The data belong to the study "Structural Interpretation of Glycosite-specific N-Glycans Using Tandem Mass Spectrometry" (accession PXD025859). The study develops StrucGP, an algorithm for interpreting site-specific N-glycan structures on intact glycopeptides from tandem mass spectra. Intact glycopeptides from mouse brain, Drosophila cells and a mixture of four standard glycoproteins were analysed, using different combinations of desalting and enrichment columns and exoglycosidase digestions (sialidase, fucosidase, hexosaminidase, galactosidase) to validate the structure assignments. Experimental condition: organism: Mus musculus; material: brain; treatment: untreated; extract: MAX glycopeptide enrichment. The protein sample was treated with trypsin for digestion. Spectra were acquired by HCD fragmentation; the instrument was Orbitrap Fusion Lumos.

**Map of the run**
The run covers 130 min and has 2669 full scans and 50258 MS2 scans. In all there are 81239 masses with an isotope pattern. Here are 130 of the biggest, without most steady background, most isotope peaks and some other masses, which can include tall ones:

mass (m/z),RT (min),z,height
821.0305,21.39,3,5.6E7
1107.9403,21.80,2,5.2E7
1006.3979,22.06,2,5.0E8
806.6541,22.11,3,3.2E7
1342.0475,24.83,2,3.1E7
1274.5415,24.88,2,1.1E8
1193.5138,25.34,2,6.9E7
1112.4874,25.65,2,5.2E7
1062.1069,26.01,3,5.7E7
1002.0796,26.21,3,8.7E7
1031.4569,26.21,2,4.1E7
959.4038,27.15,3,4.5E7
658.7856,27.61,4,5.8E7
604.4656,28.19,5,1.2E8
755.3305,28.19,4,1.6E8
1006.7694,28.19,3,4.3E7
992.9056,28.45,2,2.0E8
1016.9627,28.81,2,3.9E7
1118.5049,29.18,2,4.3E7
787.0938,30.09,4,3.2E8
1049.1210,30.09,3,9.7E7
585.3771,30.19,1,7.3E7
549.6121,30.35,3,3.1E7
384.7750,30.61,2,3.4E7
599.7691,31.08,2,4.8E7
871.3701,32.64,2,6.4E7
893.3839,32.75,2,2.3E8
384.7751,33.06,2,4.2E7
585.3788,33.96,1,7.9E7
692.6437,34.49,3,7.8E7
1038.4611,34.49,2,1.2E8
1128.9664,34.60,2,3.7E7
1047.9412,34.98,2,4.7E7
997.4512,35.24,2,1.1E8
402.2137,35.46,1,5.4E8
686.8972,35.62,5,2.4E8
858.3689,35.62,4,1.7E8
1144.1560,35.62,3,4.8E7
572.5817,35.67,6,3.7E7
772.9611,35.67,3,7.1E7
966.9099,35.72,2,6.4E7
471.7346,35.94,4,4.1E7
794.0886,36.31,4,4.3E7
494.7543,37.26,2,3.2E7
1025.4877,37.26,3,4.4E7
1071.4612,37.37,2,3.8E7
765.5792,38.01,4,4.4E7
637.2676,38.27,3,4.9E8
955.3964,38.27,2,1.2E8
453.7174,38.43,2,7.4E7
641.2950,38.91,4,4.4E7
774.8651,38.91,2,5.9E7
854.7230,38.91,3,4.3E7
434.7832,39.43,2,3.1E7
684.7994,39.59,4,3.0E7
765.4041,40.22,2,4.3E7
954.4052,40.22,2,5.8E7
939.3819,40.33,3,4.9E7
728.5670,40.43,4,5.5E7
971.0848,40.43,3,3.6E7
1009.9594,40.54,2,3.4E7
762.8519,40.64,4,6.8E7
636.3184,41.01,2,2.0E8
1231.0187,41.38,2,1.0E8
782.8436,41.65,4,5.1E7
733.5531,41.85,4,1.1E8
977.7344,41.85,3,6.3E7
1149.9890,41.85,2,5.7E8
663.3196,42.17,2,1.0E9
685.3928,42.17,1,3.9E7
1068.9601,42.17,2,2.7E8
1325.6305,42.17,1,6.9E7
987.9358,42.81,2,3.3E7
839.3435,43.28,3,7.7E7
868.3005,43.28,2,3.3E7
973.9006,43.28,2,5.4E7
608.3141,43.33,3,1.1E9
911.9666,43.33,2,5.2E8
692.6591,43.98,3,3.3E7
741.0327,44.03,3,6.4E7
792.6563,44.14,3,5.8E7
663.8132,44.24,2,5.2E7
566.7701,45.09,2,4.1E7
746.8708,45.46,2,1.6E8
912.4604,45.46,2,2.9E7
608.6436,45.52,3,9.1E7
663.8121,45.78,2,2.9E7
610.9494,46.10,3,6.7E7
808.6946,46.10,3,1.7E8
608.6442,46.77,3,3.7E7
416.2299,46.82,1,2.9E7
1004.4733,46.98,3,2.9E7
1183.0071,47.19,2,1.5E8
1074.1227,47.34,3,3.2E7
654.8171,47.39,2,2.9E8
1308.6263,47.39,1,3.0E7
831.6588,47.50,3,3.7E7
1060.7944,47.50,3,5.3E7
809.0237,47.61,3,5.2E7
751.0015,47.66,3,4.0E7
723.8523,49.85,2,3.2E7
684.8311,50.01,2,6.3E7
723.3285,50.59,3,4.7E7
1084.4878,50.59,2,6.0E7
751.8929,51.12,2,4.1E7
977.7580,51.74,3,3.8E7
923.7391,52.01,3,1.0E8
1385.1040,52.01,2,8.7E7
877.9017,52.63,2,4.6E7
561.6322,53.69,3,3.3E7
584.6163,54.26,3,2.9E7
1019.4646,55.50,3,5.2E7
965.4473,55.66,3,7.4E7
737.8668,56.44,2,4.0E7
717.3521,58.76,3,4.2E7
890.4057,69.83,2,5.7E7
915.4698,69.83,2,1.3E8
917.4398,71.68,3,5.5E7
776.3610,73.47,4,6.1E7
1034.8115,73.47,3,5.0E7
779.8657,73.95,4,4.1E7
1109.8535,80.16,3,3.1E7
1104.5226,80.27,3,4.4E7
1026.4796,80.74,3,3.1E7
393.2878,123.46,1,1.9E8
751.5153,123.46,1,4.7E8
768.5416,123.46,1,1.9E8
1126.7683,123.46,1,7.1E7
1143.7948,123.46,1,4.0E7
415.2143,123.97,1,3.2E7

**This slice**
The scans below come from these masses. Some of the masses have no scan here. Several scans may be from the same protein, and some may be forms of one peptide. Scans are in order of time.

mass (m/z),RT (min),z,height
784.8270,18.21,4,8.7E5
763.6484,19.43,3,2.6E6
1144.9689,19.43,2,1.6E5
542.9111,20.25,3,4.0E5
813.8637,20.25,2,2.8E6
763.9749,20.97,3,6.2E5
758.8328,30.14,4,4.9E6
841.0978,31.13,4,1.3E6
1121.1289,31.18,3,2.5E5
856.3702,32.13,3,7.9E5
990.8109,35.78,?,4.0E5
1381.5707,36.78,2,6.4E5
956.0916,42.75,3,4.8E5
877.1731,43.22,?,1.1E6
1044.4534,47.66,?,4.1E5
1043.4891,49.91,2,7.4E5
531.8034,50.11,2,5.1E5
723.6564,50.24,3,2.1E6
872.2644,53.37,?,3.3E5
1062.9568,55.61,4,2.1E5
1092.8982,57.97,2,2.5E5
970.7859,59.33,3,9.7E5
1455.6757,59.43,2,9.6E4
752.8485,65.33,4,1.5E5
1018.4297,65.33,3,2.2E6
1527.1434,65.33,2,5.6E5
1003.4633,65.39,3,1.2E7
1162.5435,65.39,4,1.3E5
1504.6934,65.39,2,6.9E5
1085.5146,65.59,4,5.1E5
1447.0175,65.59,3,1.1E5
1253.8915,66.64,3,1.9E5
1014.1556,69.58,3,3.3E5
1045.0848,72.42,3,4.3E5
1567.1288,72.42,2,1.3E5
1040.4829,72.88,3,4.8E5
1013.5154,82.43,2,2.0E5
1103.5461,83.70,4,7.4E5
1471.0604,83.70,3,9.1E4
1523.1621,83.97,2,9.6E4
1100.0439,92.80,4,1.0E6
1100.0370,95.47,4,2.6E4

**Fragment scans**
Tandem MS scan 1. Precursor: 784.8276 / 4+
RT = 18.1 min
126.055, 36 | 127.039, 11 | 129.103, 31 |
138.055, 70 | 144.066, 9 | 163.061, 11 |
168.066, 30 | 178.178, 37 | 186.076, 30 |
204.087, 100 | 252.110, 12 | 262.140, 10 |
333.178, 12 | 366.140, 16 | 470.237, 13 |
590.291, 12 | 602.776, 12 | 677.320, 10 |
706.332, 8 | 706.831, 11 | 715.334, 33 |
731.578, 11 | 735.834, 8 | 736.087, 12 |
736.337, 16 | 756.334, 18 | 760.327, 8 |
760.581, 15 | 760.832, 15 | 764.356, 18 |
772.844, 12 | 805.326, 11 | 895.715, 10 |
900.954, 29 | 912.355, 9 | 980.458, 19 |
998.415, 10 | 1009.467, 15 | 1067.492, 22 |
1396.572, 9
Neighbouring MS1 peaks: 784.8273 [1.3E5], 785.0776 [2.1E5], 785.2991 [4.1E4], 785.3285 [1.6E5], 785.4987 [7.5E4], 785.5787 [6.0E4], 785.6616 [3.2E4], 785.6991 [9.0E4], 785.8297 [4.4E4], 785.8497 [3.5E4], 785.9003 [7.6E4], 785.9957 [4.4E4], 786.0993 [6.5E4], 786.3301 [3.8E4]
Top hit: unknown

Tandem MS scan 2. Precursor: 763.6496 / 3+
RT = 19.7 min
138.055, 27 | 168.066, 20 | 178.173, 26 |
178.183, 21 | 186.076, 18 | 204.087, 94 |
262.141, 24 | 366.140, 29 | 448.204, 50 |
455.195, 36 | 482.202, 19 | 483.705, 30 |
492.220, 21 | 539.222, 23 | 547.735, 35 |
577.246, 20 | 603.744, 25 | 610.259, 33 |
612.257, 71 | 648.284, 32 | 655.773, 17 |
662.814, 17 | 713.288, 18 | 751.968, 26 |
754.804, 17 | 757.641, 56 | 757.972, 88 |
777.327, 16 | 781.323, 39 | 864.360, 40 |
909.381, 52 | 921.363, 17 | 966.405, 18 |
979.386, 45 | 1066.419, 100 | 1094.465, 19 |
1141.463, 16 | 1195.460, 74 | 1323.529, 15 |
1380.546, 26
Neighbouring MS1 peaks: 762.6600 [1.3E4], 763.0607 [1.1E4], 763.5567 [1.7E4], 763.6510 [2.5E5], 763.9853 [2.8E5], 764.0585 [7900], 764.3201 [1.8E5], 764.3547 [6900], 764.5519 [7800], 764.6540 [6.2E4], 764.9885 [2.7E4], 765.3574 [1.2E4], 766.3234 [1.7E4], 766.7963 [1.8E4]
Top hit: HQSEQGNQGQESDSEAEGEDK (99%)
Source protein: SPARC-like protein 1 (Sparcl1, P70663)
Assignments: 262.141 [y2], 448.204 [y4], 455.195 [b8²⁺], 482.202 [b4], 483.705 [b9²⁺], 539.222 [b10-NH3²⁺], 547.735 [b10²⁺], 577.246 [y5], 603.744 [b11-NH3²⁺], 610.259 [b5], 612.257 [b11²⁺], 648.284 [y6], 655.773 [b12²⁺], 713.288 [b13²⁺], 754.804 [y14²⁺], 757.641 [prec-H2O³⁺], 757.972 [prec-NH3³⁺], 777.327 [y7], 781.323 [b7], 864.360 [y8], 909.381 [b8], 921.363 [b17²⁺], 966.405 [b9], 979.386 [y9], 1066.419 [y10], 1094.465 [b10], 1195.460 [y11], 1323.529 [y12], 1380.546 [y13]

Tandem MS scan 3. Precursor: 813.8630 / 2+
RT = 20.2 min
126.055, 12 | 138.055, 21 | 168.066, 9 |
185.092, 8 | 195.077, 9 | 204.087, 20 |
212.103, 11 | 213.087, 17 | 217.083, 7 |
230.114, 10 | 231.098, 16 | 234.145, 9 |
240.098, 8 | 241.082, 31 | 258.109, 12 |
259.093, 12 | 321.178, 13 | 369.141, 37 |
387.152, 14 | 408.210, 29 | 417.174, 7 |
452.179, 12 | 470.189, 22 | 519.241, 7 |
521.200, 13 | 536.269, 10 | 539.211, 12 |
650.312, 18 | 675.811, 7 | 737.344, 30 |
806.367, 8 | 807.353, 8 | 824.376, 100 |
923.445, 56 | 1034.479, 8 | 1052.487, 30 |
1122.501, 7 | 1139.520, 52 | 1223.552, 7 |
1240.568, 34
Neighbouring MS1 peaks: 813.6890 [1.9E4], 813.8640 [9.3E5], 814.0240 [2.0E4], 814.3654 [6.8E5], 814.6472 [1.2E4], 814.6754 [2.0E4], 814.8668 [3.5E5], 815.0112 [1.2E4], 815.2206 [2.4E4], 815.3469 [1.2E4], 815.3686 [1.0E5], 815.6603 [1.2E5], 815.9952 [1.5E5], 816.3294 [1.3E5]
Top hit: EEQTSEVSSNQSSSK (99%)
Source protein: Trafficking protein particle complex subunit 12 (Trappc12, Q8K2L8)
Assignments: 212.103 [internal QT-H2O], 217.083 [internal SE], 230.114 [internal QT], 231.098 [a2], 234.145 [y2], 240.098 [internal EQ-H2O], 241.082 [b2-H2O], 258.109 [internal EQ], 259.093 [b2], 321.178 [y3], 369.141 [b3-H2O], 387.152 [b3], 408.210 [y4], 417.174 [internal SSNQ], 470.189 [b4-H2O], 519.241 [y5-NH3], 536.269 [y5], 650.312 [y6], 675.811 [y13-H2O²⁺], 737.344 [y7], 806.367 [y8-H2O], 807.353 [y8-NH3], 824.376 [y8], 923.445 [y9], 1034.479 [y10-H2O], 1052.487 [y10], 1122.501 [y11-NH3], 1139.520 [y11], 1223.552 [y12-NH3], 1240.568 [y12]

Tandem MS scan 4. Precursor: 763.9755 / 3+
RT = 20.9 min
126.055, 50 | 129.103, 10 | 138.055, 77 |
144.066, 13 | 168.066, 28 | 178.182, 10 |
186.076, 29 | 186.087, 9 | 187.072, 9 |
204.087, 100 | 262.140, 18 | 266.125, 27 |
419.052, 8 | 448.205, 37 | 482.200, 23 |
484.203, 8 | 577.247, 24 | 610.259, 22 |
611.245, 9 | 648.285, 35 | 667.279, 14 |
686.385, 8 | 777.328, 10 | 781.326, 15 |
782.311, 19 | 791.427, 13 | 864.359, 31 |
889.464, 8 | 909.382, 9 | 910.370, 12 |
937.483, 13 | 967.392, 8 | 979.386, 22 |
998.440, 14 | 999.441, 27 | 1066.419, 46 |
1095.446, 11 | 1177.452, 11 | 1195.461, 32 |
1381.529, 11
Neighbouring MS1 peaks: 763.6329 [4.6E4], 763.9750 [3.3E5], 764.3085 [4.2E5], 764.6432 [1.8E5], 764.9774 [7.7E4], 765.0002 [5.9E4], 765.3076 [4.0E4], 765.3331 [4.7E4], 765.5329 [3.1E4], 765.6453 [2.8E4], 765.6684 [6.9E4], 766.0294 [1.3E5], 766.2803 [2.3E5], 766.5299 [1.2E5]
Top hit: HQSEQGNQ(+0.98)GQESDSEAEGEDK (50%); else HQSEQGN(+0.98)QGQESDSEAEGEDK (35%); else HQSEQGNQGQ(+0.98)ESDSEAEGEDK (5%)
The fragments leave the site open.
Source protein: SPARC-like protein 1 (Sparcl1, P70663)
Assignments, assuming the first: 129.103 [y1-H2O], 186.087 [internal QG], 187.072 [internal Q(+0.98)G], 262.140 [y2], 266.125 [b2], 448.205 [y4], 482.200 [b4], 484.203 [b9²⁺], 577.247 [y5], 610.259 [b5], 648.285 [y6], 667.279 [b6], 777.328 [y7], 781.326 [b7], 864.359 [y8], 910.370 [b8], 967.392 [b9], 979.386 [y9], 1066.419 [y10], 1095.446 [b10], 1177.452 [y11-H2O], 1195.461 [y11]

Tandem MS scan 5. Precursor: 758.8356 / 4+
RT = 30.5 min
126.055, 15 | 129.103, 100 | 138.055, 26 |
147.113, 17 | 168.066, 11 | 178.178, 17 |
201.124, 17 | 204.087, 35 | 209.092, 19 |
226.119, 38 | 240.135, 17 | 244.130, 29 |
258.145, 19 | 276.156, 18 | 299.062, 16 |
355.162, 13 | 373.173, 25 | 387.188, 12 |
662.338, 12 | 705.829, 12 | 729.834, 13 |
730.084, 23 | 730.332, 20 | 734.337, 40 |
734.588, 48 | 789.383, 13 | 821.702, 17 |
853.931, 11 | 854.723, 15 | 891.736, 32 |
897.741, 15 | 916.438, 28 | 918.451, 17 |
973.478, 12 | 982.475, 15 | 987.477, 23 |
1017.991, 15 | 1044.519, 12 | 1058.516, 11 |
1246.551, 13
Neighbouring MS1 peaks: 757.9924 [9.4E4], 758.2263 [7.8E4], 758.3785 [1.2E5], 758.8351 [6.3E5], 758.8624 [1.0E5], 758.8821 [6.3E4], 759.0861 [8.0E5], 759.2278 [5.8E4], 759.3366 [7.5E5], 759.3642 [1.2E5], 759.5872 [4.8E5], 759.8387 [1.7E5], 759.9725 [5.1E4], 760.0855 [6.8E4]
Top hit: unassigned

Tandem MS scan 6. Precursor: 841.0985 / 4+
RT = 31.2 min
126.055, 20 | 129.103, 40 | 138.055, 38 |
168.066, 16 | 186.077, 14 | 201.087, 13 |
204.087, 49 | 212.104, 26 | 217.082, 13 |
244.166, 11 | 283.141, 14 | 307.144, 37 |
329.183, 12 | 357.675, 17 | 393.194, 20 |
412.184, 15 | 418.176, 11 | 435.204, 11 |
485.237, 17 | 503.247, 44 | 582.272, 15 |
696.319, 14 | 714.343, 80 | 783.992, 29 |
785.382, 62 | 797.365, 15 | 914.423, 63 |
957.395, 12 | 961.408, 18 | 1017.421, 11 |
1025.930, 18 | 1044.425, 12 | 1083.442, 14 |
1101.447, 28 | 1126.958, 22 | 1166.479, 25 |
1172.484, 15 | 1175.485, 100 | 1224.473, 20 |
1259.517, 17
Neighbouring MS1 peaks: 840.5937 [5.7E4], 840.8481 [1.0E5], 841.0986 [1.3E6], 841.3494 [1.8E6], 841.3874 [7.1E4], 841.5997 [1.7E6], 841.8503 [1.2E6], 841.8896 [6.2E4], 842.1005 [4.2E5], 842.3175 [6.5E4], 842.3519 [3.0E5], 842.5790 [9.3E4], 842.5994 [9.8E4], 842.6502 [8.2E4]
Top hit: KAESSPNAEPSDEGNS(+79.97)REHSAGSC(+57.02)TNFQC(+57.02)K (85%); else KAESSPNAEPSDEGNSREHS(+79.97)AGSC(+57.02)TNFQC(+57.02)K (5%)
The fragments leave the site open.
Source protein: SPARC-like protein 1 (Sparcl1, P70663)
Assignments, assuming the first: 129.103 [y1-H2O], 201.087 [internal AE], 212.104 [internal PN], 217.082 [internal ES], 283.141 [internal PNA], 307.144 [y2], 329.183 [b3], 357.675 [b7²⁺], 393.194 [b8²⁺], 412.184 [internal PNAE], 418.176 [y3-NH3], 435.204 [y3], 485.237 [b5-H2O], 503.247 [b5], 582.272 [y4], 696.319 [y5], 714.343 [b7], 785.382 [b8], 797.365 [y6], 914.423 [b9], 957.395 [y7], 961.408 [y17-H3PO4²⁺], 1025.930 [y18-H3PO4²⁺], 1044.425 [y8], 1083.442 [y9-H2O], 1101.447 [y9], 1126.958 [y20-H3PO4²⁺], 1172.484 [y10], 1175.485 [y21-H3PO4²⁺], 1224.473 [y21²⁺], 1259.517 [y11]

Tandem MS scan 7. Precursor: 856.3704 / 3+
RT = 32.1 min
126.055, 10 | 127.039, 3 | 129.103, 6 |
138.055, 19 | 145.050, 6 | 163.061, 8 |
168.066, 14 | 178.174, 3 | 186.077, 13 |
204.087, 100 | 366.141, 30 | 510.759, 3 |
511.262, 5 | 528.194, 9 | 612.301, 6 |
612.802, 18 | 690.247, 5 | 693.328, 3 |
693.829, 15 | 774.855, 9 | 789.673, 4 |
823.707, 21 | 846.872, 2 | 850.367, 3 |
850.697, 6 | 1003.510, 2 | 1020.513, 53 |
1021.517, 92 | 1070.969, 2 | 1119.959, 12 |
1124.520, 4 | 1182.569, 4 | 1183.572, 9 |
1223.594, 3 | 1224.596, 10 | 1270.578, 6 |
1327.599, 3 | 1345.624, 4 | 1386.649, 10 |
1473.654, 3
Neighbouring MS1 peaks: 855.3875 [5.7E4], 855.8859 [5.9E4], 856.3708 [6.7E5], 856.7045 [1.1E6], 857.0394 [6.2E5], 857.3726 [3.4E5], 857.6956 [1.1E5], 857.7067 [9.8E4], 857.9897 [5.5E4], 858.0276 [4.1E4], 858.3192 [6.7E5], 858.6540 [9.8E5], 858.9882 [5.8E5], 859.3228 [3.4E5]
Top hit: unassigned

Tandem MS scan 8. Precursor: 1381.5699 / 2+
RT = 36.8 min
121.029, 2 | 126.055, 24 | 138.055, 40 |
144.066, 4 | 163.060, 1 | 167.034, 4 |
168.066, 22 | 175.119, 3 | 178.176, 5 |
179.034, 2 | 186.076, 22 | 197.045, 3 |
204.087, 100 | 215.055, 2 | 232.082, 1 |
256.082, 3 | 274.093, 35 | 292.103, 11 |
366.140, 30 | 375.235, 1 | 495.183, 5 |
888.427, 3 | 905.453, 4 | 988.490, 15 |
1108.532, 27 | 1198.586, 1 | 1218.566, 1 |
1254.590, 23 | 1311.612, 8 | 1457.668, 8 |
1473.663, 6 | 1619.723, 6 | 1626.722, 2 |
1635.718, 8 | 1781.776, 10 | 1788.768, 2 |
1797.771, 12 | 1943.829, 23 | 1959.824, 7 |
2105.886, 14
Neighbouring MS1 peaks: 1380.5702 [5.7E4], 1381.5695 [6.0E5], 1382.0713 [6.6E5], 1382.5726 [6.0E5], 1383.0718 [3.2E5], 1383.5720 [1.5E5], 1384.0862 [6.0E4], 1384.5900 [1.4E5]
Top hit: AMDNVTVR with an N-glycan of about 1857 Da, composition not settled (90%)
Source protein: Neurotrimin (Ntm, Q99PJ0) (or a close relative)
Assignments: 138.055 [HexNAc fragment oxonium], 144.066 [HexNAc fragment oxonium], 168.066 [HexNAc-2H2O oxonium], 175.119 [y1], 186.076 [HexNAc-H2O oxonium], 204.087 [HexNAc oxonium], 274.093 [NeuAc-H2O oxonium], 292.103 [NeuAc oxonium], 366.140 [HexHexNAc oxonium], 375.235 [y3], 905.453 [Y0], 1108.532 [Y1], 1254.590 [Y1+Fuc], 1311.612 [Y2], 1457.668 [Y2+Fuc], 1473.663 [Y3], 1635.718 [Y4], 1797.771 [Y5]

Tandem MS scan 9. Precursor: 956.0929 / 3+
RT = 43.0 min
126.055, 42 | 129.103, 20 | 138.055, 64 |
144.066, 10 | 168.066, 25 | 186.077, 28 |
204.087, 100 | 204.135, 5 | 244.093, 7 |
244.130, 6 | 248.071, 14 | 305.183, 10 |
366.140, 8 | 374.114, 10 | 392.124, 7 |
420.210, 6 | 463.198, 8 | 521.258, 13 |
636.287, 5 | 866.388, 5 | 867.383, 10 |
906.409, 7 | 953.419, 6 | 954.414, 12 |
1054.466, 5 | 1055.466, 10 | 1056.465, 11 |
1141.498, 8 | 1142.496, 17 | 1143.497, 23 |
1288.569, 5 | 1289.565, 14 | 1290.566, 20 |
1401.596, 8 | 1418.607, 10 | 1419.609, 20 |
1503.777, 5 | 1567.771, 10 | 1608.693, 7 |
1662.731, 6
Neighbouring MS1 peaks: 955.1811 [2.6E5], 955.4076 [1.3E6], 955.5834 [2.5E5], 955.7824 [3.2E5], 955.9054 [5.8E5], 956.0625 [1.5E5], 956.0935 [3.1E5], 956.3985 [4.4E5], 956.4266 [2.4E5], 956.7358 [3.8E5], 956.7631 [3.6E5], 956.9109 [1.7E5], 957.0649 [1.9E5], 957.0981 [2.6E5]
Top hit: EDKSSAIDWSKSLM(+15.99)NGFGSSSEGSSEK (60%); else AGC(+57.02)TATC(+57.02)PVC(+57.02)FASAAERC(+57.02)AKNGYTSR (10%)
More than one sequence is compatible with the scan.
Source protein: Dmx like 1 (DMXL1, A0A3Q1NC20, Bos taurus), if the peptide is right
Assignments, assuming the first: 129.103 [y1-H2O], 636.287 [y6], 954.414 [y10]

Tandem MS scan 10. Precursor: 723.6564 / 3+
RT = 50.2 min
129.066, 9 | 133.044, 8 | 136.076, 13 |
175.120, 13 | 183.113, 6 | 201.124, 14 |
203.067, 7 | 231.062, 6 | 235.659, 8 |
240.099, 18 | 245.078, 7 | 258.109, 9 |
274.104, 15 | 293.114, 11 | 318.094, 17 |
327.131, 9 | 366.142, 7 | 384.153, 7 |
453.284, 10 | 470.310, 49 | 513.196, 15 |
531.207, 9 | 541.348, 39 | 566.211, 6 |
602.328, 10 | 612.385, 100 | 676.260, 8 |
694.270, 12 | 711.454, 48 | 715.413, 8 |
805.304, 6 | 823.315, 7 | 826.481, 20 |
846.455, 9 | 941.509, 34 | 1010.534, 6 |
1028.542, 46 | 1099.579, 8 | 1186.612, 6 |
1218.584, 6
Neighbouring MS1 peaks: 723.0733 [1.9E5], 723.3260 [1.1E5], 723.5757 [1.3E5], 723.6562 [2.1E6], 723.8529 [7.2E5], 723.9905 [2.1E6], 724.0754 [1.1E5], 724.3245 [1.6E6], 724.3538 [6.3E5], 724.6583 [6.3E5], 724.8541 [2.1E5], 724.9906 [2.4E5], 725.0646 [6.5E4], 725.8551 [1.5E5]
Top hit: EQSGEYEC(+57.02)SASN(+0.98)DVAAPVVR (99%)
Source protein: Neurotrimin (Ntm, Q99PJ0)
Assignments: 133.044 [imm(C(cam))], 136.076 [imm(Y)], 175.120 [y1], 203.067 [internal SN(+0.98)], 231.062 [internal N(+0.98)D], 235.659 [y4²⁺], 240.099 [b2-H2O], 258.109 [b2], 274.104 [internal SGE], 293.114 [internal EY], 318.094 [internal SN(+0.98)D], 327.131 [b3-H2O], 384.153 [b4-H2O], 453.284 [y4-NH3], 470.310 [y4], 513.196 [b5-H2O], 531.207 [b5], 541.348 [y5], 612.385 [y6], 676.260 [b6-H2O], 694.270 [b6], 711.454 [y7], 805.304 [b7-H2O], 823.315 [b7], 826.481 [y8], 941.509 [y9], 1010.534 [y10-H2O], 1028.542 [y10], 1099.579 [y11], 1186.612 [y12]

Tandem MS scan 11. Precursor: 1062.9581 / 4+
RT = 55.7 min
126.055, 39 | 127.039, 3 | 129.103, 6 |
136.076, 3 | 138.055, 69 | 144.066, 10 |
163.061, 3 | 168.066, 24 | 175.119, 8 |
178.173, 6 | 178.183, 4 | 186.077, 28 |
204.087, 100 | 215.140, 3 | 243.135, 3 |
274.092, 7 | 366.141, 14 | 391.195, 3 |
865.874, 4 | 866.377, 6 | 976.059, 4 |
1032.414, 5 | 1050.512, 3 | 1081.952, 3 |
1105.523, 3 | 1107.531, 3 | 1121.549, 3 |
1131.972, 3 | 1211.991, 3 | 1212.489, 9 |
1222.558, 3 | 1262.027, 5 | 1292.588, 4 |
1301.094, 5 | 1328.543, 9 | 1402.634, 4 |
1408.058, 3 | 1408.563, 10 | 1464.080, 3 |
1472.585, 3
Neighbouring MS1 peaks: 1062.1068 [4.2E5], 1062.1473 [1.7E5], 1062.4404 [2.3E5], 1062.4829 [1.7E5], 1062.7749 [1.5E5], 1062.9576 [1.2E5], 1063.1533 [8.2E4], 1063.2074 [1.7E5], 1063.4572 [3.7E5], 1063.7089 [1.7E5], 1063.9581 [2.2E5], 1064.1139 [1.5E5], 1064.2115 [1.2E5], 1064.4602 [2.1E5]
Top hit: not identified

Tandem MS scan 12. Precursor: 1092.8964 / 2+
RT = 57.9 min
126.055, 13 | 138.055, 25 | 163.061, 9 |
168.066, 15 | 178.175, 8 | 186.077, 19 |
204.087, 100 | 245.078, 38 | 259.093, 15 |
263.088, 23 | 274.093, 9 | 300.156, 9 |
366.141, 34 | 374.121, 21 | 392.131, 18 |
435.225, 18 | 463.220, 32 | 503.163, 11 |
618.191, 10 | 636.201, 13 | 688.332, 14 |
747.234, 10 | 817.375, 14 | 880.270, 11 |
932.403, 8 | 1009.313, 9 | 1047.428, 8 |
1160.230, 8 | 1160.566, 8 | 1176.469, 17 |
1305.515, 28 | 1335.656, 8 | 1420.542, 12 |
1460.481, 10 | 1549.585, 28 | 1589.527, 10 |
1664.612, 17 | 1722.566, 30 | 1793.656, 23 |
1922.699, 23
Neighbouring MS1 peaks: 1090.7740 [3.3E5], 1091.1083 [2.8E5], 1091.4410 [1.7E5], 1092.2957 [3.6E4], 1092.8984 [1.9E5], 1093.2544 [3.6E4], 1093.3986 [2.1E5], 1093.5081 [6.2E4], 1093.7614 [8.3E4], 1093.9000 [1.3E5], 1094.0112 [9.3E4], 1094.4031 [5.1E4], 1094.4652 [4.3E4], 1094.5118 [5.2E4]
Top hit: ELGYPQEDDEEDEDEEED (98%)
Source protein: Protein phosphatase 1 regulatory subunit 1B (Ppp1r1b, Q60829)
Assignments: 245.078 [y2-H2O], 259.093 [internal EE], 263.088 [y2], 300.156 [b3], 374.121 [y3-H2O], 392.131 [y3], 435.225 [a4], 463.220 [b4], 503.163 [y4-H2O], 618.191 [y5-H2O], 636.201 [y5], 688.332 [b6], 747.234 [y6-H2O], 817.375 [b7], 880.270 [y7], 932.403 [b8], 1009.313 [y8], 1047.428 [b9], 1176.469 [b10], 1305.515 [b11], 1420.542 [b12], 1549.585 [b13], 1664.612 [b14], 1722.566 [y14], 1793.656 [b15], 1922.699 [b16]

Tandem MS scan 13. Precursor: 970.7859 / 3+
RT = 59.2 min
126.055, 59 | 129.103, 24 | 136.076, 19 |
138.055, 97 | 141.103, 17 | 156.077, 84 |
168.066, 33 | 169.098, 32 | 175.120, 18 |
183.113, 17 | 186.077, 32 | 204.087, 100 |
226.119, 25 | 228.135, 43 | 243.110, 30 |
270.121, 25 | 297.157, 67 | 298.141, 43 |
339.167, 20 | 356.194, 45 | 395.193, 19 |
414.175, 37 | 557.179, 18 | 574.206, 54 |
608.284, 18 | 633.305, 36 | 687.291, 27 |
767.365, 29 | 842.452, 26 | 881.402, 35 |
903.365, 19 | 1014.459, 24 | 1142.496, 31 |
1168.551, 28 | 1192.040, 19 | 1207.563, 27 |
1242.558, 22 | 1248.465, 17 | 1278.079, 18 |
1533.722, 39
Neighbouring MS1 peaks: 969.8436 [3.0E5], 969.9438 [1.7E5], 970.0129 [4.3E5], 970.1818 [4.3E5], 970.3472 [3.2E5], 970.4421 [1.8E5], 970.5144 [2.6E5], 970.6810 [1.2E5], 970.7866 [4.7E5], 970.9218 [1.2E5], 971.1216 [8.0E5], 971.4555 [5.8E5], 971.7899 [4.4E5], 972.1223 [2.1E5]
Top hit: LNQATVTSNRPGLFYGQC(+57.02)SEIC(+57.02)GSNH (90%)
Source protein: Cytochrome c oxidase subunit 2 (Mtco2, P00405)
Assignments: 136.076 [imm(Y)], 156.077 [y1], 228.135 [b2], 270.121 [y2], 339.167 [b3-NH3], 356.194 [b3], 414.175 [y4], 557.179 [y5-NH3], 574.206 [y5], 687.291 [y6], 903.365 [y8], 1142.496 [y20²⁺], 1192.040 [y21²⁺], 1242.558 [y22²⁺], 1278.079 [y23²⁺]

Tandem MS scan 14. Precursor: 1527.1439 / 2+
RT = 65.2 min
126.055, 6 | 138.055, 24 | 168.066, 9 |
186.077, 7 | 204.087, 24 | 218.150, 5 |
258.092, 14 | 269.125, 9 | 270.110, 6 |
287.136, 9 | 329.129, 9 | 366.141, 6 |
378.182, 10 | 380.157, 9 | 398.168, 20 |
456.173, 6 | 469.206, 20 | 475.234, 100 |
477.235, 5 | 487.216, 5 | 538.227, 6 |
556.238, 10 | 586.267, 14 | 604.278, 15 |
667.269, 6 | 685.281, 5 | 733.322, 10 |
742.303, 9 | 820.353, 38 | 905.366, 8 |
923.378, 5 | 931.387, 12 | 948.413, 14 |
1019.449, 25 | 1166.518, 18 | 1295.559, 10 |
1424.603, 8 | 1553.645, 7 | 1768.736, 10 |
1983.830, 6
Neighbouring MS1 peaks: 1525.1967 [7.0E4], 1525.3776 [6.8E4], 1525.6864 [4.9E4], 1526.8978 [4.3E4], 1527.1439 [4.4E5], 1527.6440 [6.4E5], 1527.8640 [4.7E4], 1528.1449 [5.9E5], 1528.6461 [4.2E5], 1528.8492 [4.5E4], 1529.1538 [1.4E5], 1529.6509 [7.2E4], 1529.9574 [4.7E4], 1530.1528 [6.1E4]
Top hit: EGTQASEGYFSQSQEEEFAQSEEPC(+57.02)AK (99%)
Source protein: Drebrin (Dbn1, Q9QXS6)
Assignments: 218.150 [y2], 258.092 [internal PC(+57.02)], 269.125 [internal GTQ-H2O], 270.110 [b3-H2O], 287.136 [internal GTQ], 329.129 [internal PC(+57.02)A], 378.182 [y3], 398.168 [b4-H2O], 469.206 [b5-H2O], 475.234 [y4], 487.216 [b5], 556.238 [b6-H2O], 586.267 [y5-H2O], 604.278 [y5], 685.281 [b7-H2O], 733.322 [y6], 742.303 [b8-H2O], 820.353 [y7], 905.366 [b9-H2O], 923.378 [b9], 931.387 [y8-NH3], 948.413 [y8], 1019.449 [y9], 1166.518 [y10], 1295.559 [y11], 1424.603 [y12], 1553.645 [y13], 1768.736 [y15], 1983.830 [y17]

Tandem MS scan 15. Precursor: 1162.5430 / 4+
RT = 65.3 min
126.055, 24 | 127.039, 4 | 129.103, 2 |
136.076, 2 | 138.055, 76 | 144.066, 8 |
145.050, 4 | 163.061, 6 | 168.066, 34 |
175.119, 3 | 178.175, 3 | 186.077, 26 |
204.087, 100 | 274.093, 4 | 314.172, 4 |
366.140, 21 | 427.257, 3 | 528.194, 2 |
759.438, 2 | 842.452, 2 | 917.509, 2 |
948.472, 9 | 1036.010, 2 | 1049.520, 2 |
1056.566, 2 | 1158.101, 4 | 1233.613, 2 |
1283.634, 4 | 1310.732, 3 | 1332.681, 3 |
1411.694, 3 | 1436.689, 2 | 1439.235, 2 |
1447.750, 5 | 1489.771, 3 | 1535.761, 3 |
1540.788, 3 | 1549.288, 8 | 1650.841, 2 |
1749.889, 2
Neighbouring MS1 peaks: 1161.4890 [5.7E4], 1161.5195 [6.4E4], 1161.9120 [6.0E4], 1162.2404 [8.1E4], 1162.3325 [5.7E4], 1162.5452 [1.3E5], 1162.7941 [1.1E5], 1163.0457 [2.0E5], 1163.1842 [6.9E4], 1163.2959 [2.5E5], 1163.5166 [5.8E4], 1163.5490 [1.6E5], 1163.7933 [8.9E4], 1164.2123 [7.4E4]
Top hit: VDVIVANLTVTDKDQPHTPAWNAAYR carrying about 1753 Da of N-glycan of unsettled composition (90%)
Source protein: Cadherin-2 (Cdh2, P15116)
Assignments: 136.076 [imm(Y)], 138.055 [HexNAc fragment oxonium], 144.066 [HexNAc fragment oxonium], 168.066 [HexNAc-2H2O oxonium], 175.119 [y1], 186.077 [HexNAc-H2O oxonium], 204.087 [HexNAc oxonium], 314.172 [b3], 366.140 [HexHexNAc oxonium], 427.257 [b4], 528.194 [Hex2HexNAc oxonium], 948.472 [y8], 1036.010 [y18²⁺], 1049.520 [y9], 1283.634 [y11], 1411.694 [y12], 1447.750 [Y0²⁺], 1549.288 [Y1²⁺], 1650.841 [Y2²⁺]

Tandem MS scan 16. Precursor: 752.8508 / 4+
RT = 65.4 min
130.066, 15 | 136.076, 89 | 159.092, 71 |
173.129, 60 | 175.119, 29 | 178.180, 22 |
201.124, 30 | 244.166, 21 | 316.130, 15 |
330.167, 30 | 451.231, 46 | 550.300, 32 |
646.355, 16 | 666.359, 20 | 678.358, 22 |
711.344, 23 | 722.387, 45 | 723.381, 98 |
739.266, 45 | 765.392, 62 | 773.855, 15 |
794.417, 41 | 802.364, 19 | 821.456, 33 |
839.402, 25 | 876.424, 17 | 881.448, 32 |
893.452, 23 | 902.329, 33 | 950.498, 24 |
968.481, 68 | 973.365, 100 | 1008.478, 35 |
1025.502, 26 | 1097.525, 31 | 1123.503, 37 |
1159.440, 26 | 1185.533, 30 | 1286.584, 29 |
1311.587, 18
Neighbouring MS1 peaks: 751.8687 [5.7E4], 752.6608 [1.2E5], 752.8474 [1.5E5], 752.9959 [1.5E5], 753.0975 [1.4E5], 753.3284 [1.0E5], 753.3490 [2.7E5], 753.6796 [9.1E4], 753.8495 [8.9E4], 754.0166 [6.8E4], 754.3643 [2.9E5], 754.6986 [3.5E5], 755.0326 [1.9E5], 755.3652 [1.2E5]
Top hit: SIEIQNVDVYDEGPYTC(+57.02)SVQTDNHPK (90%)
Source protein: Neurotrimin (Ntm, Q99PJ0)
Assignments: 136.076 [imm(Y)], 173.129 [a2], 201.124 [b2], 244.166 [y2], 330.167 [b3], 711.344 [y6], 773.855 [y13²⁺], 802.364 [y14²⁺], 839.402 [y7], 1008.478 [y9-NH3], 1025.502 [y9], 1185.533 [y10], 1286.584 [y11]

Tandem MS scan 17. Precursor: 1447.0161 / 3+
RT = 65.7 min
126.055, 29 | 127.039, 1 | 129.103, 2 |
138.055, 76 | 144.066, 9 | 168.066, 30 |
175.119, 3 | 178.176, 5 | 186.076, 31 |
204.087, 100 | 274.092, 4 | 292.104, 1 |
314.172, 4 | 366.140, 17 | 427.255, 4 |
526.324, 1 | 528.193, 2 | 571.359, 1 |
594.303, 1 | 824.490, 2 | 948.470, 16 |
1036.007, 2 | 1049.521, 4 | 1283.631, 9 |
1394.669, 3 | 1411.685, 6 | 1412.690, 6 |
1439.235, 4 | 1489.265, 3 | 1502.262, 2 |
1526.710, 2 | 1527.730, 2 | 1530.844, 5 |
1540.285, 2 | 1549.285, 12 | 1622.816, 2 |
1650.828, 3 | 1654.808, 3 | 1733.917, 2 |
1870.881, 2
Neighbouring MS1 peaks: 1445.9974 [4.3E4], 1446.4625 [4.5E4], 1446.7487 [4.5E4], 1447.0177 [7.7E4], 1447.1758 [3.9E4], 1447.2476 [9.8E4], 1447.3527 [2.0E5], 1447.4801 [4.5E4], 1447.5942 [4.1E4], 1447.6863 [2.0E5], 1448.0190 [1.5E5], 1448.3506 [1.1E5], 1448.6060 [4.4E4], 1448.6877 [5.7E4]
Top hit: VDVIVANLTVTDKDQPHTPAWNAAYR plus an N-glycan near 1445 Da; its composition is open (90%)
Source protein: Cadherin-2 (Cdh2, P15116)
Assignments: 138.055 [HexNAc fragment oxonium], 144.066 [HexNAc fragment oxonium], 168.066 [HexNAc-2H2O oxonium], 175.119 [y1], 186.076 [HexNAc-H2O oxonium], 204.087 [HexNAc oxonium], 314.172 [b3], 366.140 [HexHexNAc oxonium], 427.255 [b4], 526.324 [b5], 528.193 [Hex2HexNAc oxonium], 594.303 [y5], 824.490 [b8], 948.470 [y8], 1036.007 [y18²⁺], 1049.521 [y9], 1283.631 [y11], 1394.669 [y12-NH3], 1411.685 [y12], 1412.690 [y12 iso1], 1526.710 [y13], 1549.285 [Y1²⁺], 1650.828 [Y2²⁺], 1654.808 [y14], 1870.881 [y16]

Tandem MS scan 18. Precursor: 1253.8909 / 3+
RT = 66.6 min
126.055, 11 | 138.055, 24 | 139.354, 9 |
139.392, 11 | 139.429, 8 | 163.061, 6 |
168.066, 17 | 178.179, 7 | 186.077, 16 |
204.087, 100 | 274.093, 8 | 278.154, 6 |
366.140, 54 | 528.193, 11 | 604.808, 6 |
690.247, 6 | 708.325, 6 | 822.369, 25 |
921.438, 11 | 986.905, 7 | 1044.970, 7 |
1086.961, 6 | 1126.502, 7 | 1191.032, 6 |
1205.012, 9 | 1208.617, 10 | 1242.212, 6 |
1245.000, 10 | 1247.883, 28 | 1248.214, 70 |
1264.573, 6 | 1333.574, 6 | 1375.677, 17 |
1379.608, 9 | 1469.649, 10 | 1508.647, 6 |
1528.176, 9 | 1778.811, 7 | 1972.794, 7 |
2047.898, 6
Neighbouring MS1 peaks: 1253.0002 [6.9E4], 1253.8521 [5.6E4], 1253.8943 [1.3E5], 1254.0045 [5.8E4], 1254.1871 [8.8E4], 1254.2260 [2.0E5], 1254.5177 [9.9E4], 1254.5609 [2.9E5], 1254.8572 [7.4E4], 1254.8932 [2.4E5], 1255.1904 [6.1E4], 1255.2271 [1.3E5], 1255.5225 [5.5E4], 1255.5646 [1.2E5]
Top hit: QTSDSSVGVNHVSSTTSLGEDYEDDDLVNSDEVMK (90%)
Source protein: Atlastin-2 (Atl2, Q6PA06)
Assignments: 278.154 [y2], 708.325 [y6], 822.369 [y7], 921.438 [y8], 986.905 [y17²⁺], 1044.970 [b21²⁺], 1086.961 [y19²⁺], 1126.502 [b22²⁺], 1191.032 [b23²⁺], 1247.883 [prec-H2O³⁺], 1248.214 [prec-NH3³⁺], 1264.573 [y11], 1379.608 [y12], 1469.649 [b28²⁺], 1508.647 [y13], 1528.176 [y28²⁺], 1972.794 [y17]

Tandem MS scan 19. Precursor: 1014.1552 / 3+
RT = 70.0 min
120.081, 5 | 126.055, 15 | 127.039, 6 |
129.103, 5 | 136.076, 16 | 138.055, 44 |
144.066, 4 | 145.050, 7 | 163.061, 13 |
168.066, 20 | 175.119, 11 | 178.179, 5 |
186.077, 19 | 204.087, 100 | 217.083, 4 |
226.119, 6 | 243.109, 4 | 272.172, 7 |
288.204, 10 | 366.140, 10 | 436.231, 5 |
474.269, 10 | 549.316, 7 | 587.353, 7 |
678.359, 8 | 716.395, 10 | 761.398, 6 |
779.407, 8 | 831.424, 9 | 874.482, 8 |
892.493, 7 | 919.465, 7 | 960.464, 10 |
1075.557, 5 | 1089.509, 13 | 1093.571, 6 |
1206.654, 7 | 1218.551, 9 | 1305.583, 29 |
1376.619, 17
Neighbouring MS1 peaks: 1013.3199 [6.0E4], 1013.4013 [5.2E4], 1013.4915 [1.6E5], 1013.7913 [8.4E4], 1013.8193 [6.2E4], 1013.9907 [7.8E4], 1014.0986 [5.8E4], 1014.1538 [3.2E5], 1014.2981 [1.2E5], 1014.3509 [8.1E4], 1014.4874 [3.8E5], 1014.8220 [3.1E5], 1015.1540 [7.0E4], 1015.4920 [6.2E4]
Top hit: AVQHLQ(+0.98)TISNLSENQASEEEDELGELR (99%)
Source protein: Protein phosphatase 1 regulatory subunit 1B (Ppp1r1b, Q60829)
Assignments: 175.119 [y1], 217.083 [internal SE], 243.109 [internal NQ], 288.204 [y2], 436.231 [b4], 474.269 [y4], 549.316 [b5], 587.353 [y5], 678.359 [b6], 716.395 [y6], 761.398 [b7-H2O], 779.407 [b7], 831.424 [y7], 874.482 [b8-H2O], 892.493 [b8], 960.464 [y8], 1075.557 [b10-H2O], 1089.509 [y9], 1093.571 [b10], 1206.654 [b11], 1218.551 [y10], 1305.583 [y11], 1376.619 [y12]

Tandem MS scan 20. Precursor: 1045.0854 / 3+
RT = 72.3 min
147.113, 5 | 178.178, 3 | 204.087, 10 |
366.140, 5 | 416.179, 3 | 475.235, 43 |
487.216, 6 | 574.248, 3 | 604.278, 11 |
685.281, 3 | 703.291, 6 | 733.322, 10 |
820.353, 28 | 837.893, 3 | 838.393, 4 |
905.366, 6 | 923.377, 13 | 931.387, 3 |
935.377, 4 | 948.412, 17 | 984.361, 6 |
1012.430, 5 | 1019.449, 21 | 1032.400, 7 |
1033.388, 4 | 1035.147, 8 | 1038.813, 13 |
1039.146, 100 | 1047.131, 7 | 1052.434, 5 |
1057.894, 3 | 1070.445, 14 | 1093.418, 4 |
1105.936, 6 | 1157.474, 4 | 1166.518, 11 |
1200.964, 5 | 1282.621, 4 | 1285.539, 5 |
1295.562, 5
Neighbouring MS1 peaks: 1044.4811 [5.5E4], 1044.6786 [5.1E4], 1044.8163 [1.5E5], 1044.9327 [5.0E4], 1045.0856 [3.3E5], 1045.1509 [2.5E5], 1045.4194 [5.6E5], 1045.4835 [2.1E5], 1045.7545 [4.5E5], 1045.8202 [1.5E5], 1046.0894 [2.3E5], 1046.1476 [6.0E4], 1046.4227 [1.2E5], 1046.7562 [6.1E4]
Against scan 14, this peptide measures about 79.96 Da heavier. Recurring here: scan 14's y4, y5, y6, y7, y8, y9, y10 and y11.
Top hit: EGTQASEGYFSQS(+79.97)QEEEFAQSEEPC(+57.02)AK (90%)
Source protein: Drebrin (Dbn1, Q9QXS6)
Assignments: 147.113 [y1], 416.179 [b4], 475.235 [y4], 487.216 [b5], 574.248 [b6], 604.278 [y5], 685.281 [b7-H2O], 703.291 [b7], 733.322 [y6], 820.353 [y7], 905.366 [b9-H2O], 923.377 [b9], 931.387 [y8-NH3], 948.412 [y8], 1012.430 [prec-H3PO4³⁺], 1019.449 [y9], 1032.400 [y17²⁺], 1052.434 [b10-H2O], 1070.445 [b10], 1105.936 [y18²⁺], 1157.474 [b11], 1166.518 [y10], 1285.539 [b12], 1295.562 [y11]

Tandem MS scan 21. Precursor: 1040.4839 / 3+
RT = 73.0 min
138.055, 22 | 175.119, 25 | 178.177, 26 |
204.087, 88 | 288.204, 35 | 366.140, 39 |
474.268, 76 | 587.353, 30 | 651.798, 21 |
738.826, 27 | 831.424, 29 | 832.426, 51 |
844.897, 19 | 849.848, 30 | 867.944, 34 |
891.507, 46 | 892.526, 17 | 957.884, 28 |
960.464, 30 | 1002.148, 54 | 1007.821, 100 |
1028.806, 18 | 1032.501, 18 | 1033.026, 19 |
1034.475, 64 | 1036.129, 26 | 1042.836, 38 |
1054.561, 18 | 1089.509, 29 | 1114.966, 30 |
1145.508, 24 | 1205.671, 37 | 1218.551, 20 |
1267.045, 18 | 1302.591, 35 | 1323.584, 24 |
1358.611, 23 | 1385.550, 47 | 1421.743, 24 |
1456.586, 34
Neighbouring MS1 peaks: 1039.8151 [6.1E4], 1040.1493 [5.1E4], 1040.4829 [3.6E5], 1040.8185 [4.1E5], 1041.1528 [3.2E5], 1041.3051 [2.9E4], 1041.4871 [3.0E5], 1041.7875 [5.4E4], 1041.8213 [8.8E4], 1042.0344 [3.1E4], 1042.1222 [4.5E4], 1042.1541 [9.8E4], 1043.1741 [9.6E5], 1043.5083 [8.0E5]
Compared with scan 19, the neutral mass is about 78.99 Da heavier. The peaks in common include scan 19's y1, y2, y4, y5, y7, y8, y9 and y10.
Top hit: AVQHLQTISNLSENQAS(+79.97)EEEDELGELR (98%)
Source protein: Protein phosphatase 1 regulatory subunit 1B (Ppp1r1b, Q60829)
Assignments: 175.119 [y1], 288.204 [y2], 474.268 [y4], 587.353 [y5], 831.424 [y7], 832.426 [b15²⁺], 849.848 [y14²⁺], 867.944 [b16²⁺], 891.507 [b8], 957.884 [y16²⁺], 960.464 [y8], 1007.821 [prec-H3PO4³⁺], 1034.475 [prec-H2O³⁺], 1089.509 [y9], 1114.966 [y19²⁺], 1205.671 [b11], 1218.551 [y10], 1267.045 [b22²⁺], 1323.584 [b23²⁺], 1358.611 [y12-H3PO4], 1385.550 [y11], 1421.743 [b13], 1456.586 [y12]

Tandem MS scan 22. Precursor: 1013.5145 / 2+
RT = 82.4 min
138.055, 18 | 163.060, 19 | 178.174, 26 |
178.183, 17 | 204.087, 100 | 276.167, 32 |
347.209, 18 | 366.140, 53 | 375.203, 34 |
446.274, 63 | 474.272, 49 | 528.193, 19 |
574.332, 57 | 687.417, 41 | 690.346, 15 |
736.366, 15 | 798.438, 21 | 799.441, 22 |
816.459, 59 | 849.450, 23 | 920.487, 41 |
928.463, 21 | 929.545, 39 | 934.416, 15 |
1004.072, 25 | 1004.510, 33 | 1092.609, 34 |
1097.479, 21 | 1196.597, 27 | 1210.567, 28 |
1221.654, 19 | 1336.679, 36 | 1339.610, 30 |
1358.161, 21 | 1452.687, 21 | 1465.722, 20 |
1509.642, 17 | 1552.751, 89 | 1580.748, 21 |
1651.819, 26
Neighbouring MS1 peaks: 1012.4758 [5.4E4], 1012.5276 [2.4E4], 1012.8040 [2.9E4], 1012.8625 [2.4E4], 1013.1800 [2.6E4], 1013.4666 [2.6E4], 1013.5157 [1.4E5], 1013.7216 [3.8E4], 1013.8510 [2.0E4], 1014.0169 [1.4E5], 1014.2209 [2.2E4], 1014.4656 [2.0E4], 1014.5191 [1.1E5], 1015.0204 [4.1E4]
Top hit: AVGFVSEDEYLEIQGITR (99%)
Source protein: Neurotrimin (Ntm, Q99PJ0)
Assignments: 276.167 [y2], 347.209 [a4], 375.203 [b4], 446.274 [y4], 474.272 [b5], 574.332 [y5], 687.417 [y6], 690.346 [b7], 799.441 [y7-NH3], 816.459 [y7], 928.463 [y16²⁺], 929.545 [y8], 934.416 [b9], 1004.510 [prec-H2O²⁺], 1092.609 [y9], 1097.479 [b10], 1210.567 [b11], 1221.654 [y10], 1336.679 [y11], 1339.610 [b12], 1452.687 [b13], 1465.722 [y12], 1552.751 [y13], 1580.748 [b14], 1651.819 [y14]

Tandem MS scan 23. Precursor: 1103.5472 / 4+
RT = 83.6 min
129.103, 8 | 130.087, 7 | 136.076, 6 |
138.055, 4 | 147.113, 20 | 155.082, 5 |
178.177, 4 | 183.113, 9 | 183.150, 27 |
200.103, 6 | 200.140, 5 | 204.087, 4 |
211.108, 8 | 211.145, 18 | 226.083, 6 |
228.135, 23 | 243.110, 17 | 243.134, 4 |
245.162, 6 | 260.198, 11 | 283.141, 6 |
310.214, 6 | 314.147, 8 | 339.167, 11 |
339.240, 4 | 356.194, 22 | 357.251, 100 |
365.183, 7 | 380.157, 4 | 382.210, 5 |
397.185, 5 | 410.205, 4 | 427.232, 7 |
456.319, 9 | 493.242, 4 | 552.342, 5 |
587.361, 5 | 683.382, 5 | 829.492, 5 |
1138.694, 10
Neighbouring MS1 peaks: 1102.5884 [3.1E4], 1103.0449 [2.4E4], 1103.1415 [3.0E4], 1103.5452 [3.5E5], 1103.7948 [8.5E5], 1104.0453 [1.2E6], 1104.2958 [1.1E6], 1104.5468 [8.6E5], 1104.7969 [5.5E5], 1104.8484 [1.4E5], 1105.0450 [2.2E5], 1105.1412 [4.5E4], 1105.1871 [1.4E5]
Top hit: LNQATVTSNRPGLFYGQC(+57.02)SEIC(+57.02)GSNHSFM(+15.99)PIVLEMVPLK (85%)
Source protein: Cytochrome c oxidase subunit 2 (Mtco2, P00405)
Assignments: 129.103 [y1-H2O], 130.087 [y1-NH3], 136.076 [imm(Y)], 147.113 [y1], 155.082 [internal PG], 183.150 [internal PI-CO], 200.103 [internal QA], 200.140 [a2], 211.108 [b2-NH3], 211.145 [internal PI], 228.135 [b2], 243.110 [internal NQ], 243.134 [internal EI], 260.198 [y2], 310.214 [internal PIV], 314.147 [internal NQA], 339.167 [b3-NH3], 339.240 [y3-H2O], 356.194 [b3], 357.251 [y3], 410.205 [b4-NH3], 427.232 [b4], 456.319 [y4], 552.342 [internal PIVLE], 587.361 [y5], 683.382 [internal PIVLEM], 829.492 [y7], 1138.694 [y10]

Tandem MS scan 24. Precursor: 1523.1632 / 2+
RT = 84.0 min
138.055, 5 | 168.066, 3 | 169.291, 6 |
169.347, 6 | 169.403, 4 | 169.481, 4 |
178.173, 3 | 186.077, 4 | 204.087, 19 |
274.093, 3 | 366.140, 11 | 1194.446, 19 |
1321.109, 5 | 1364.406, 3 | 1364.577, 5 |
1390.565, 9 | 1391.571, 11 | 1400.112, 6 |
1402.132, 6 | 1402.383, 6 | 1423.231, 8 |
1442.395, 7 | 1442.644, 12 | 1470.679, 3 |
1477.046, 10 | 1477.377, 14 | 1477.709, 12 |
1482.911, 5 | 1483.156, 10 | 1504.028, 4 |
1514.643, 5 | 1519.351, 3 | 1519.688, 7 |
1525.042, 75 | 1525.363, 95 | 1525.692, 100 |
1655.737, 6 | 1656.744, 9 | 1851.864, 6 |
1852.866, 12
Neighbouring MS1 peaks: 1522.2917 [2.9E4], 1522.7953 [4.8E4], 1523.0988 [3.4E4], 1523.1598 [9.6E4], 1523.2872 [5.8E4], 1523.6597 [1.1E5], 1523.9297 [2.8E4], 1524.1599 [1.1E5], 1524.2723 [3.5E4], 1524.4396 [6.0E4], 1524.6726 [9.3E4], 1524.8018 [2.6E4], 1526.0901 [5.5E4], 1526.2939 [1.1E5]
Top hit: NKPPEIDITC(+57.02)WDADPVPEEEEGFEGGD (60%)
Source protein: Drebrin (Dbn1, Q9QXS6), if the peptide is right
Assignments: 1194.446 [y11], 1390.565 [y13], 1391.571 [y13 iso1], 1514.643 [prec-NH3²⁺], 1655.737 [b14], 1656.744 [b14 iso1], 1851.864 [b16], 1852.866 [b16 iso1]

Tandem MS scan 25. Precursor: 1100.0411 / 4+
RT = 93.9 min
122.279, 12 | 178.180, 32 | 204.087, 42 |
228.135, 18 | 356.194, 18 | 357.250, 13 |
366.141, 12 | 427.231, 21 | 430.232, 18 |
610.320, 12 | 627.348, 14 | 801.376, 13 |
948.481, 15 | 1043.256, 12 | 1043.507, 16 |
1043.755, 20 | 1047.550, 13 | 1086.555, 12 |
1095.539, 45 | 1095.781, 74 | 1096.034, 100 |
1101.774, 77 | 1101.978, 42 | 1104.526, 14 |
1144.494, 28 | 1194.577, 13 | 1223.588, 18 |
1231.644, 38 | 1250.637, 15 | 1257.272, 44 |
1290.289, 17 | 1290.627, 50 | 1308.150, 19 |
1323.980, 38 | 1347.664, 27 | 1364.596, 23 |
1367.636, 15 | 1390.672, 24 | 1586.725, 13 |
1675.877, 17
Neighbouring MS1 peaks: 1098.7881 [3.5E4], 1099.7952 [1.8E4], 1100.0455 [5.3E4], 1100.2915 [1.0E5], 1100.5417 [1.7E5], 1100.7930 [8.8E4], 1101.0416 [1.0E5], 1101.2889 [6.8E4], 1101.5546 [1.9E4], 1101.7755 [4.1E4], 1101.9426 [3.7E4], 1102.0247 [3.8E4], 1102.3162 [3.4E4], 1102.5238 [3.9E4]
Top hit: LNQATVTSNRPGLFYGQ(+0.98)C(+57.02)SEIC(+57.02)GSNHSFMPIVLEMVPLK via the M+1 peak (35%); else LNQATVTSN(+0.98)RPGLFYGQC(+57.02)SEIC(+57.02)GSNHSFMPIVLEMVPLK via the M+1 peak (25%); else LNQATVTSN(+0.98)RPGLFYGQ(+0.98)C(+57.02)SEIC(+57.02)GSNHSFMPIVLEMVPLK (10%); else LNQATVTSN(+0.98)RPGLFYGQC(+57.02)SEIC(+57.02)GSN(+0.98)HSFMPIVLEMVPLK (5%)
Source protein: Cytochrome c oxidase subunit 2 (Mtco2, P00405), if the peptide is right
Assignments, assuming the first: 228.135 [b2], 356.194 [b3], 357.250 [y3], 427.231 [b4], 610.320 [b6-NH3], 627.348 [b6], 1086.555 [y19²⁺], 1095.539 [prec-NH3⁴⁺], 1095.781 [prec-NH3⁴⁺ iso1], 1096.034 [prec-NH3⁴⁺ iso2], 1104.526 [y29³⁺], 1223.588 [y32³⁺], 1257.272 [y33³⁺], 1290.289 [y34³⁺], 1290.627 [y34³⁺ iso1], 1323.980 [y35³⁺], 1347.664 [y36³⁺], 1367.636 [y24²⁺]

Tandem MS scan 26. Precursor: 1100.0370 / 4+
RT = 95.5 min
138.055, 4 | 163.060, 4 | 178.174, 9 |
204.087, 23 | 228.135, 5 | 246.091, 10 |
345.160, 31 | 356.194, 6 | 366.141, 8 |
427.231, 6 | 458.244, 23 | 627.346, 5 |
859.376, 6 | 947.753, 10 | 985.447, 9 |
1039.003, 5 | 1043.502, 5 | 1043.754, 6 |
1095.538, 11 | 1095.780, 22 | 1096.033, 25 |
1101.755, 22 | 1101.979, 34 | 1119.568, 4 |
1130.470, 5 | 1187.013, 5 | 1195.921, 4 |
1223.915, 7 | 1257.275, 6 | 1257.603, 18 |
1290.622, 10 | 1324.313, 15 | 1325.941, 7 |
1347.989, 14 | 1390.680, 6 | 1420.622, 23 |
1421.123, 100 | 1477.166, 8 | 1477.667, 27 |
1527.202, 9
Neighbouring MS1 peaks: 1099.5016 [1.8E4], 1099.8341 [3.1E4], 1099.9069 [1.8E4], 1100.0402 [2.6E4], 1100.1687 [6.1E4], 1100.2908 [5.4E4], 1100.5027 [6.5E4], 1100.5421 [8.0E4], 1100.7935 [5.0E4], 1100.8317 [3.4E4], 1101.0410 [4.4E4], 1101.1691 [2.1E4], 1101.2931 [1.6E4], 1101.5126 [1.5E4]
Top hit: LNQATVTSNRPGLFYGQ(+0.98)C(+57.02)SEIC(+57.02)GSN(+0.98)HSFMPIVLEMVPLK (10%); else LNQATVTSN(+0.98)RPGLFYGQ(+0.98)C(+57.02)SEIC(+57.02)GSNHSFMPIVLEMVPLK (10%); else LNQATVTSN(+0.98)RPGLFYGQC(+57.02)SEIC(+57.02)GSN(+0.98)HSFMPIVLEMVPLK (10%); else LNQATVTSNRPGLFYGQC(+57.02)SEIC(+57.02)GSN(+0.98)HSFMPIVLEMVPLK via the M+1 peak (10%)
Source protein: Cytochrome c oxidase subunit 2 (Mtco2, P00405), if the peptide is right
Assignments, assuming the first: 228.135 [b2], 356.194 [b3], 427.231 [b4], 627.346 [b6], 1095.538 [prec-H2O⁴⁺], 1095.780 [prec-NH3⁴⁺], 1096.033 [prec-NH3⁴⁺ iso1], 1223.915 [y32³⁺], 1257.603 [y33³⁺], 1290.622 [y34³⁺], 1324.313 [y35³⁺], 1347.989 [y36³⁺], 1390.680 [y37³⁺]

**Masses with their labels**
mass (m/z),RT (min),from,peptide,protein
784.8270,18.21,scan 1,not assigned,-
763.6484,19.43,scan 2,HQSEQGNQGQESDSEAEGEDK,Sparcl1
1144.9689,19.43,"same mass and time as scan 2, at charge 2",HQSEQGNQGQESDSEAEGEDK,Sparcl1
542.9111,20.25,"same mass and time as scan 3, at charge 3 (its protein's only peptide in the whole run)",EEQTSEVSSNQSSSK,Trappc12 (rests on one peptide)
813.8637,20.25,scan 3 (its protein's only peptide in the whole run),EEQTSEVSSNQSSSK,Trappc12 (rests on one peptide)
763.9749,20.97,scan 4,HQSEQGNQ(+0.98)GQESDSEAEGEDK (site uncertain),Sparcl1
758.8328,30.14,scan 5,not assigned,-
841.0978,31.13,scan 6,KAESSPNAEPSDEGNS(+79.97)REHSAGSC(+57.02)TNFQC(+57.02)K (site uncertain),Sparcl1
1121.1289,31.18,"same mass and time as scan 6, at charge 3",KAESSPNAEPSDEGNS(+79.97)REHSAGSC(+57.02)TNFQC(+57.02)K (site uncertain),Sparcl1
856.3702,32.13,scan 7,not assigned,-
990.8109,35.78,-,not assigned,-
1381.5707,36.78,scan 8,AMDNVTVR carrying about 1857 Da of N-glycan of unsettled composition,Ntm (or a close relative)
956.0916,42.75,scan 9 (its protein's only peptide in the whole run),EDKSSAIDWSKSLM(+15.99)NGFGSSSEGSSEK (uncertain),"DMXL1, if the peptide is right (rests on one peptide)"
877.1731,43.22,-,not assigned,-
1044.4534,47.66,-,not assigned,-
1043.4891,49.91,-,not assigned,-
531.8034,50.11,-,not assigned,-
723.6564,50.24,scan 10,EQSGEYEC(+57.02)SASN(+0.98)DVAAPVVR,Ntm
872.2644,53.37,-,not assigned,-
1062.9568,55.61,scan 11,not assigned,-
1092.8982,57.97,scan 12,ELGYPQEDDEEDEDEEED,Ppp1r1b
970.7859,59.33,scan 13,LNQATVTSNRPGLFYGQC(+57.02)SEIC(+57.02)GSNH,Mtco2
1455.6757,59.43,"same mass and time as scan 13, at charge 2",LNQATVTSNRPGLFYGQC(+57.02)SEIC(+57.02)GSNH,Mtco2
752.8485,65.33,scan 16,SIEIQNVDVYDEGPYTC(+57.02)SVQTDNHPK,Ntm
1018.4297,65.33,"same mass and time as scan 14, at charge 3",EGTQASEGYFSQSQEEEFAQSEEPC(+57.02)AK,Dbn1
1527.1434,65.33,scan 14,EGTQASEGYFSQSQEEEFAQSEEPC(+57.02)AK,Dbn1
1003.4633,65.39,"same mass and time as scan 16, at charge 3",SIEIQNVDVYDEGPYTC(+57.02)SVQTDNHPK,Ntm
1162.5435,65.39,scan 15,VDVIVANLTVTDKDQPHTPAWNAAYR carrying about 1753 Da of N-glycan of unsettled composition,Cdh2
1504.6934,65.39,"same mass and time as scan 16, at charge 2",SIEIQNVDVYDEGPYTC(+57.02)SVQTDNHPK,Ntm
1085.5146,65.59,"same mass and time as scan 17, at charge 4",VDVIVANLTVTDKDQPHTPAWNAAYR plus an N-glycan near 1445 Da; its composition is open,Cdh2
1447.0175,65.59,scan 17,VDVIVANLTVTDKDQPHTPAWNAAYR carrying about 1445 Da of N-glycan of unsettled composition,Cdh2
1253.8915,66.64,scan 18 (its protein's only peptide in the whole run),QTSDSSVGVNHVSSTTSLGEDYEDDDLVNSDEVMK,Atl2 (rests on one peptide)
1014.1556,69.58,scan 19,AVQHLQ(+0.98)TISNLSENQASEEEDELGELR,Ppp1r1b
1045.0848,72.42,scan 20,EGTQASEGYFSQS(+79.97)QEEEFAQSEEPC(+57.02)AK,Dbn1
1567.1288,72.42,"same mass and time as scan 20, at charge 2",EGTQASEGYFSQS(+79.97)QEEEFAQSEEPC(+57.02)AK,Dbn1
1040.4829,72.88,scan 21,AVQHLQTISNLSENQAS(+79.97)EEEDELGELR,Ppp1r1b
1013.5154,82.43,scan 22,AVGFVSEDEYLEIQGITR,Ntm
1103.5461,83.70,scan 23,LNQATVTSNRPGLFYGQC(+57.02)SEIC(+57.02)GSNHSFM(+15.99)PIVLEMVPLK,Mtco2
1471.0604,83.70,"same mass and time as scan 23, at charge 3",LNQATVTSNRPGLFYGQC(+57.02)SEIC(+57.02)GSNHSFM(+15.99)PIVLEMVPLK,Mtco2
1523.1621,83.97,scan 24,NKPPEIDITC(+57.02)WDADPVPEEEEGFEGGD (uncertain),"Dbn1, if the peptide is right"
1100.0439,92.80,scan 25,LNQATVTSNRPGLFYGQ(+0.98)C(+57.02)SEIC(+57.02)GSNHSFMPIVLEMVPLK via the M+1 peak (only a guess),"Mtco2, if the peptide is right"
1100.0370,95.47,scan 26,LNQATVTSNRPGLFYGQ(+0.98)C(+57.02)SEIC(+57.02)GSN(+0.98)HSFMPIVLEMVPLK (only a guess),"Mtco2, if the peptide is right"

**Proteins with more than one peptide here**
- Scans 2, 4 and 6: 2 peptides of SPARC-like protein 1 (Sparcl1, P70663). These scans cover residues 259-279 and 396-425 of its 650 residues.
- Scans 8, 10, 16 and 22: 4 peptides of Neurotrimin (Ntm, Q99PJ0). These scans cover residues 41-48, 99-124 and 176-213 of its 344 residues. 1 of the peptides could also come from a close relative.
- Scans 12, 19 and 21: 2 peptides of Protein phosphatase 1 regulatory subunit 1B (Ppp1r1b, Q60829). These scans cover residues 81-125 of its 194 residues.
- Scans 13 and 23: 2 peptides of Cytochrome c oxidase subunit 2 (Mtco2, P00405). These scans cover residues 179-217 of its 227 residues. Scans 25 and 26 may belong here too.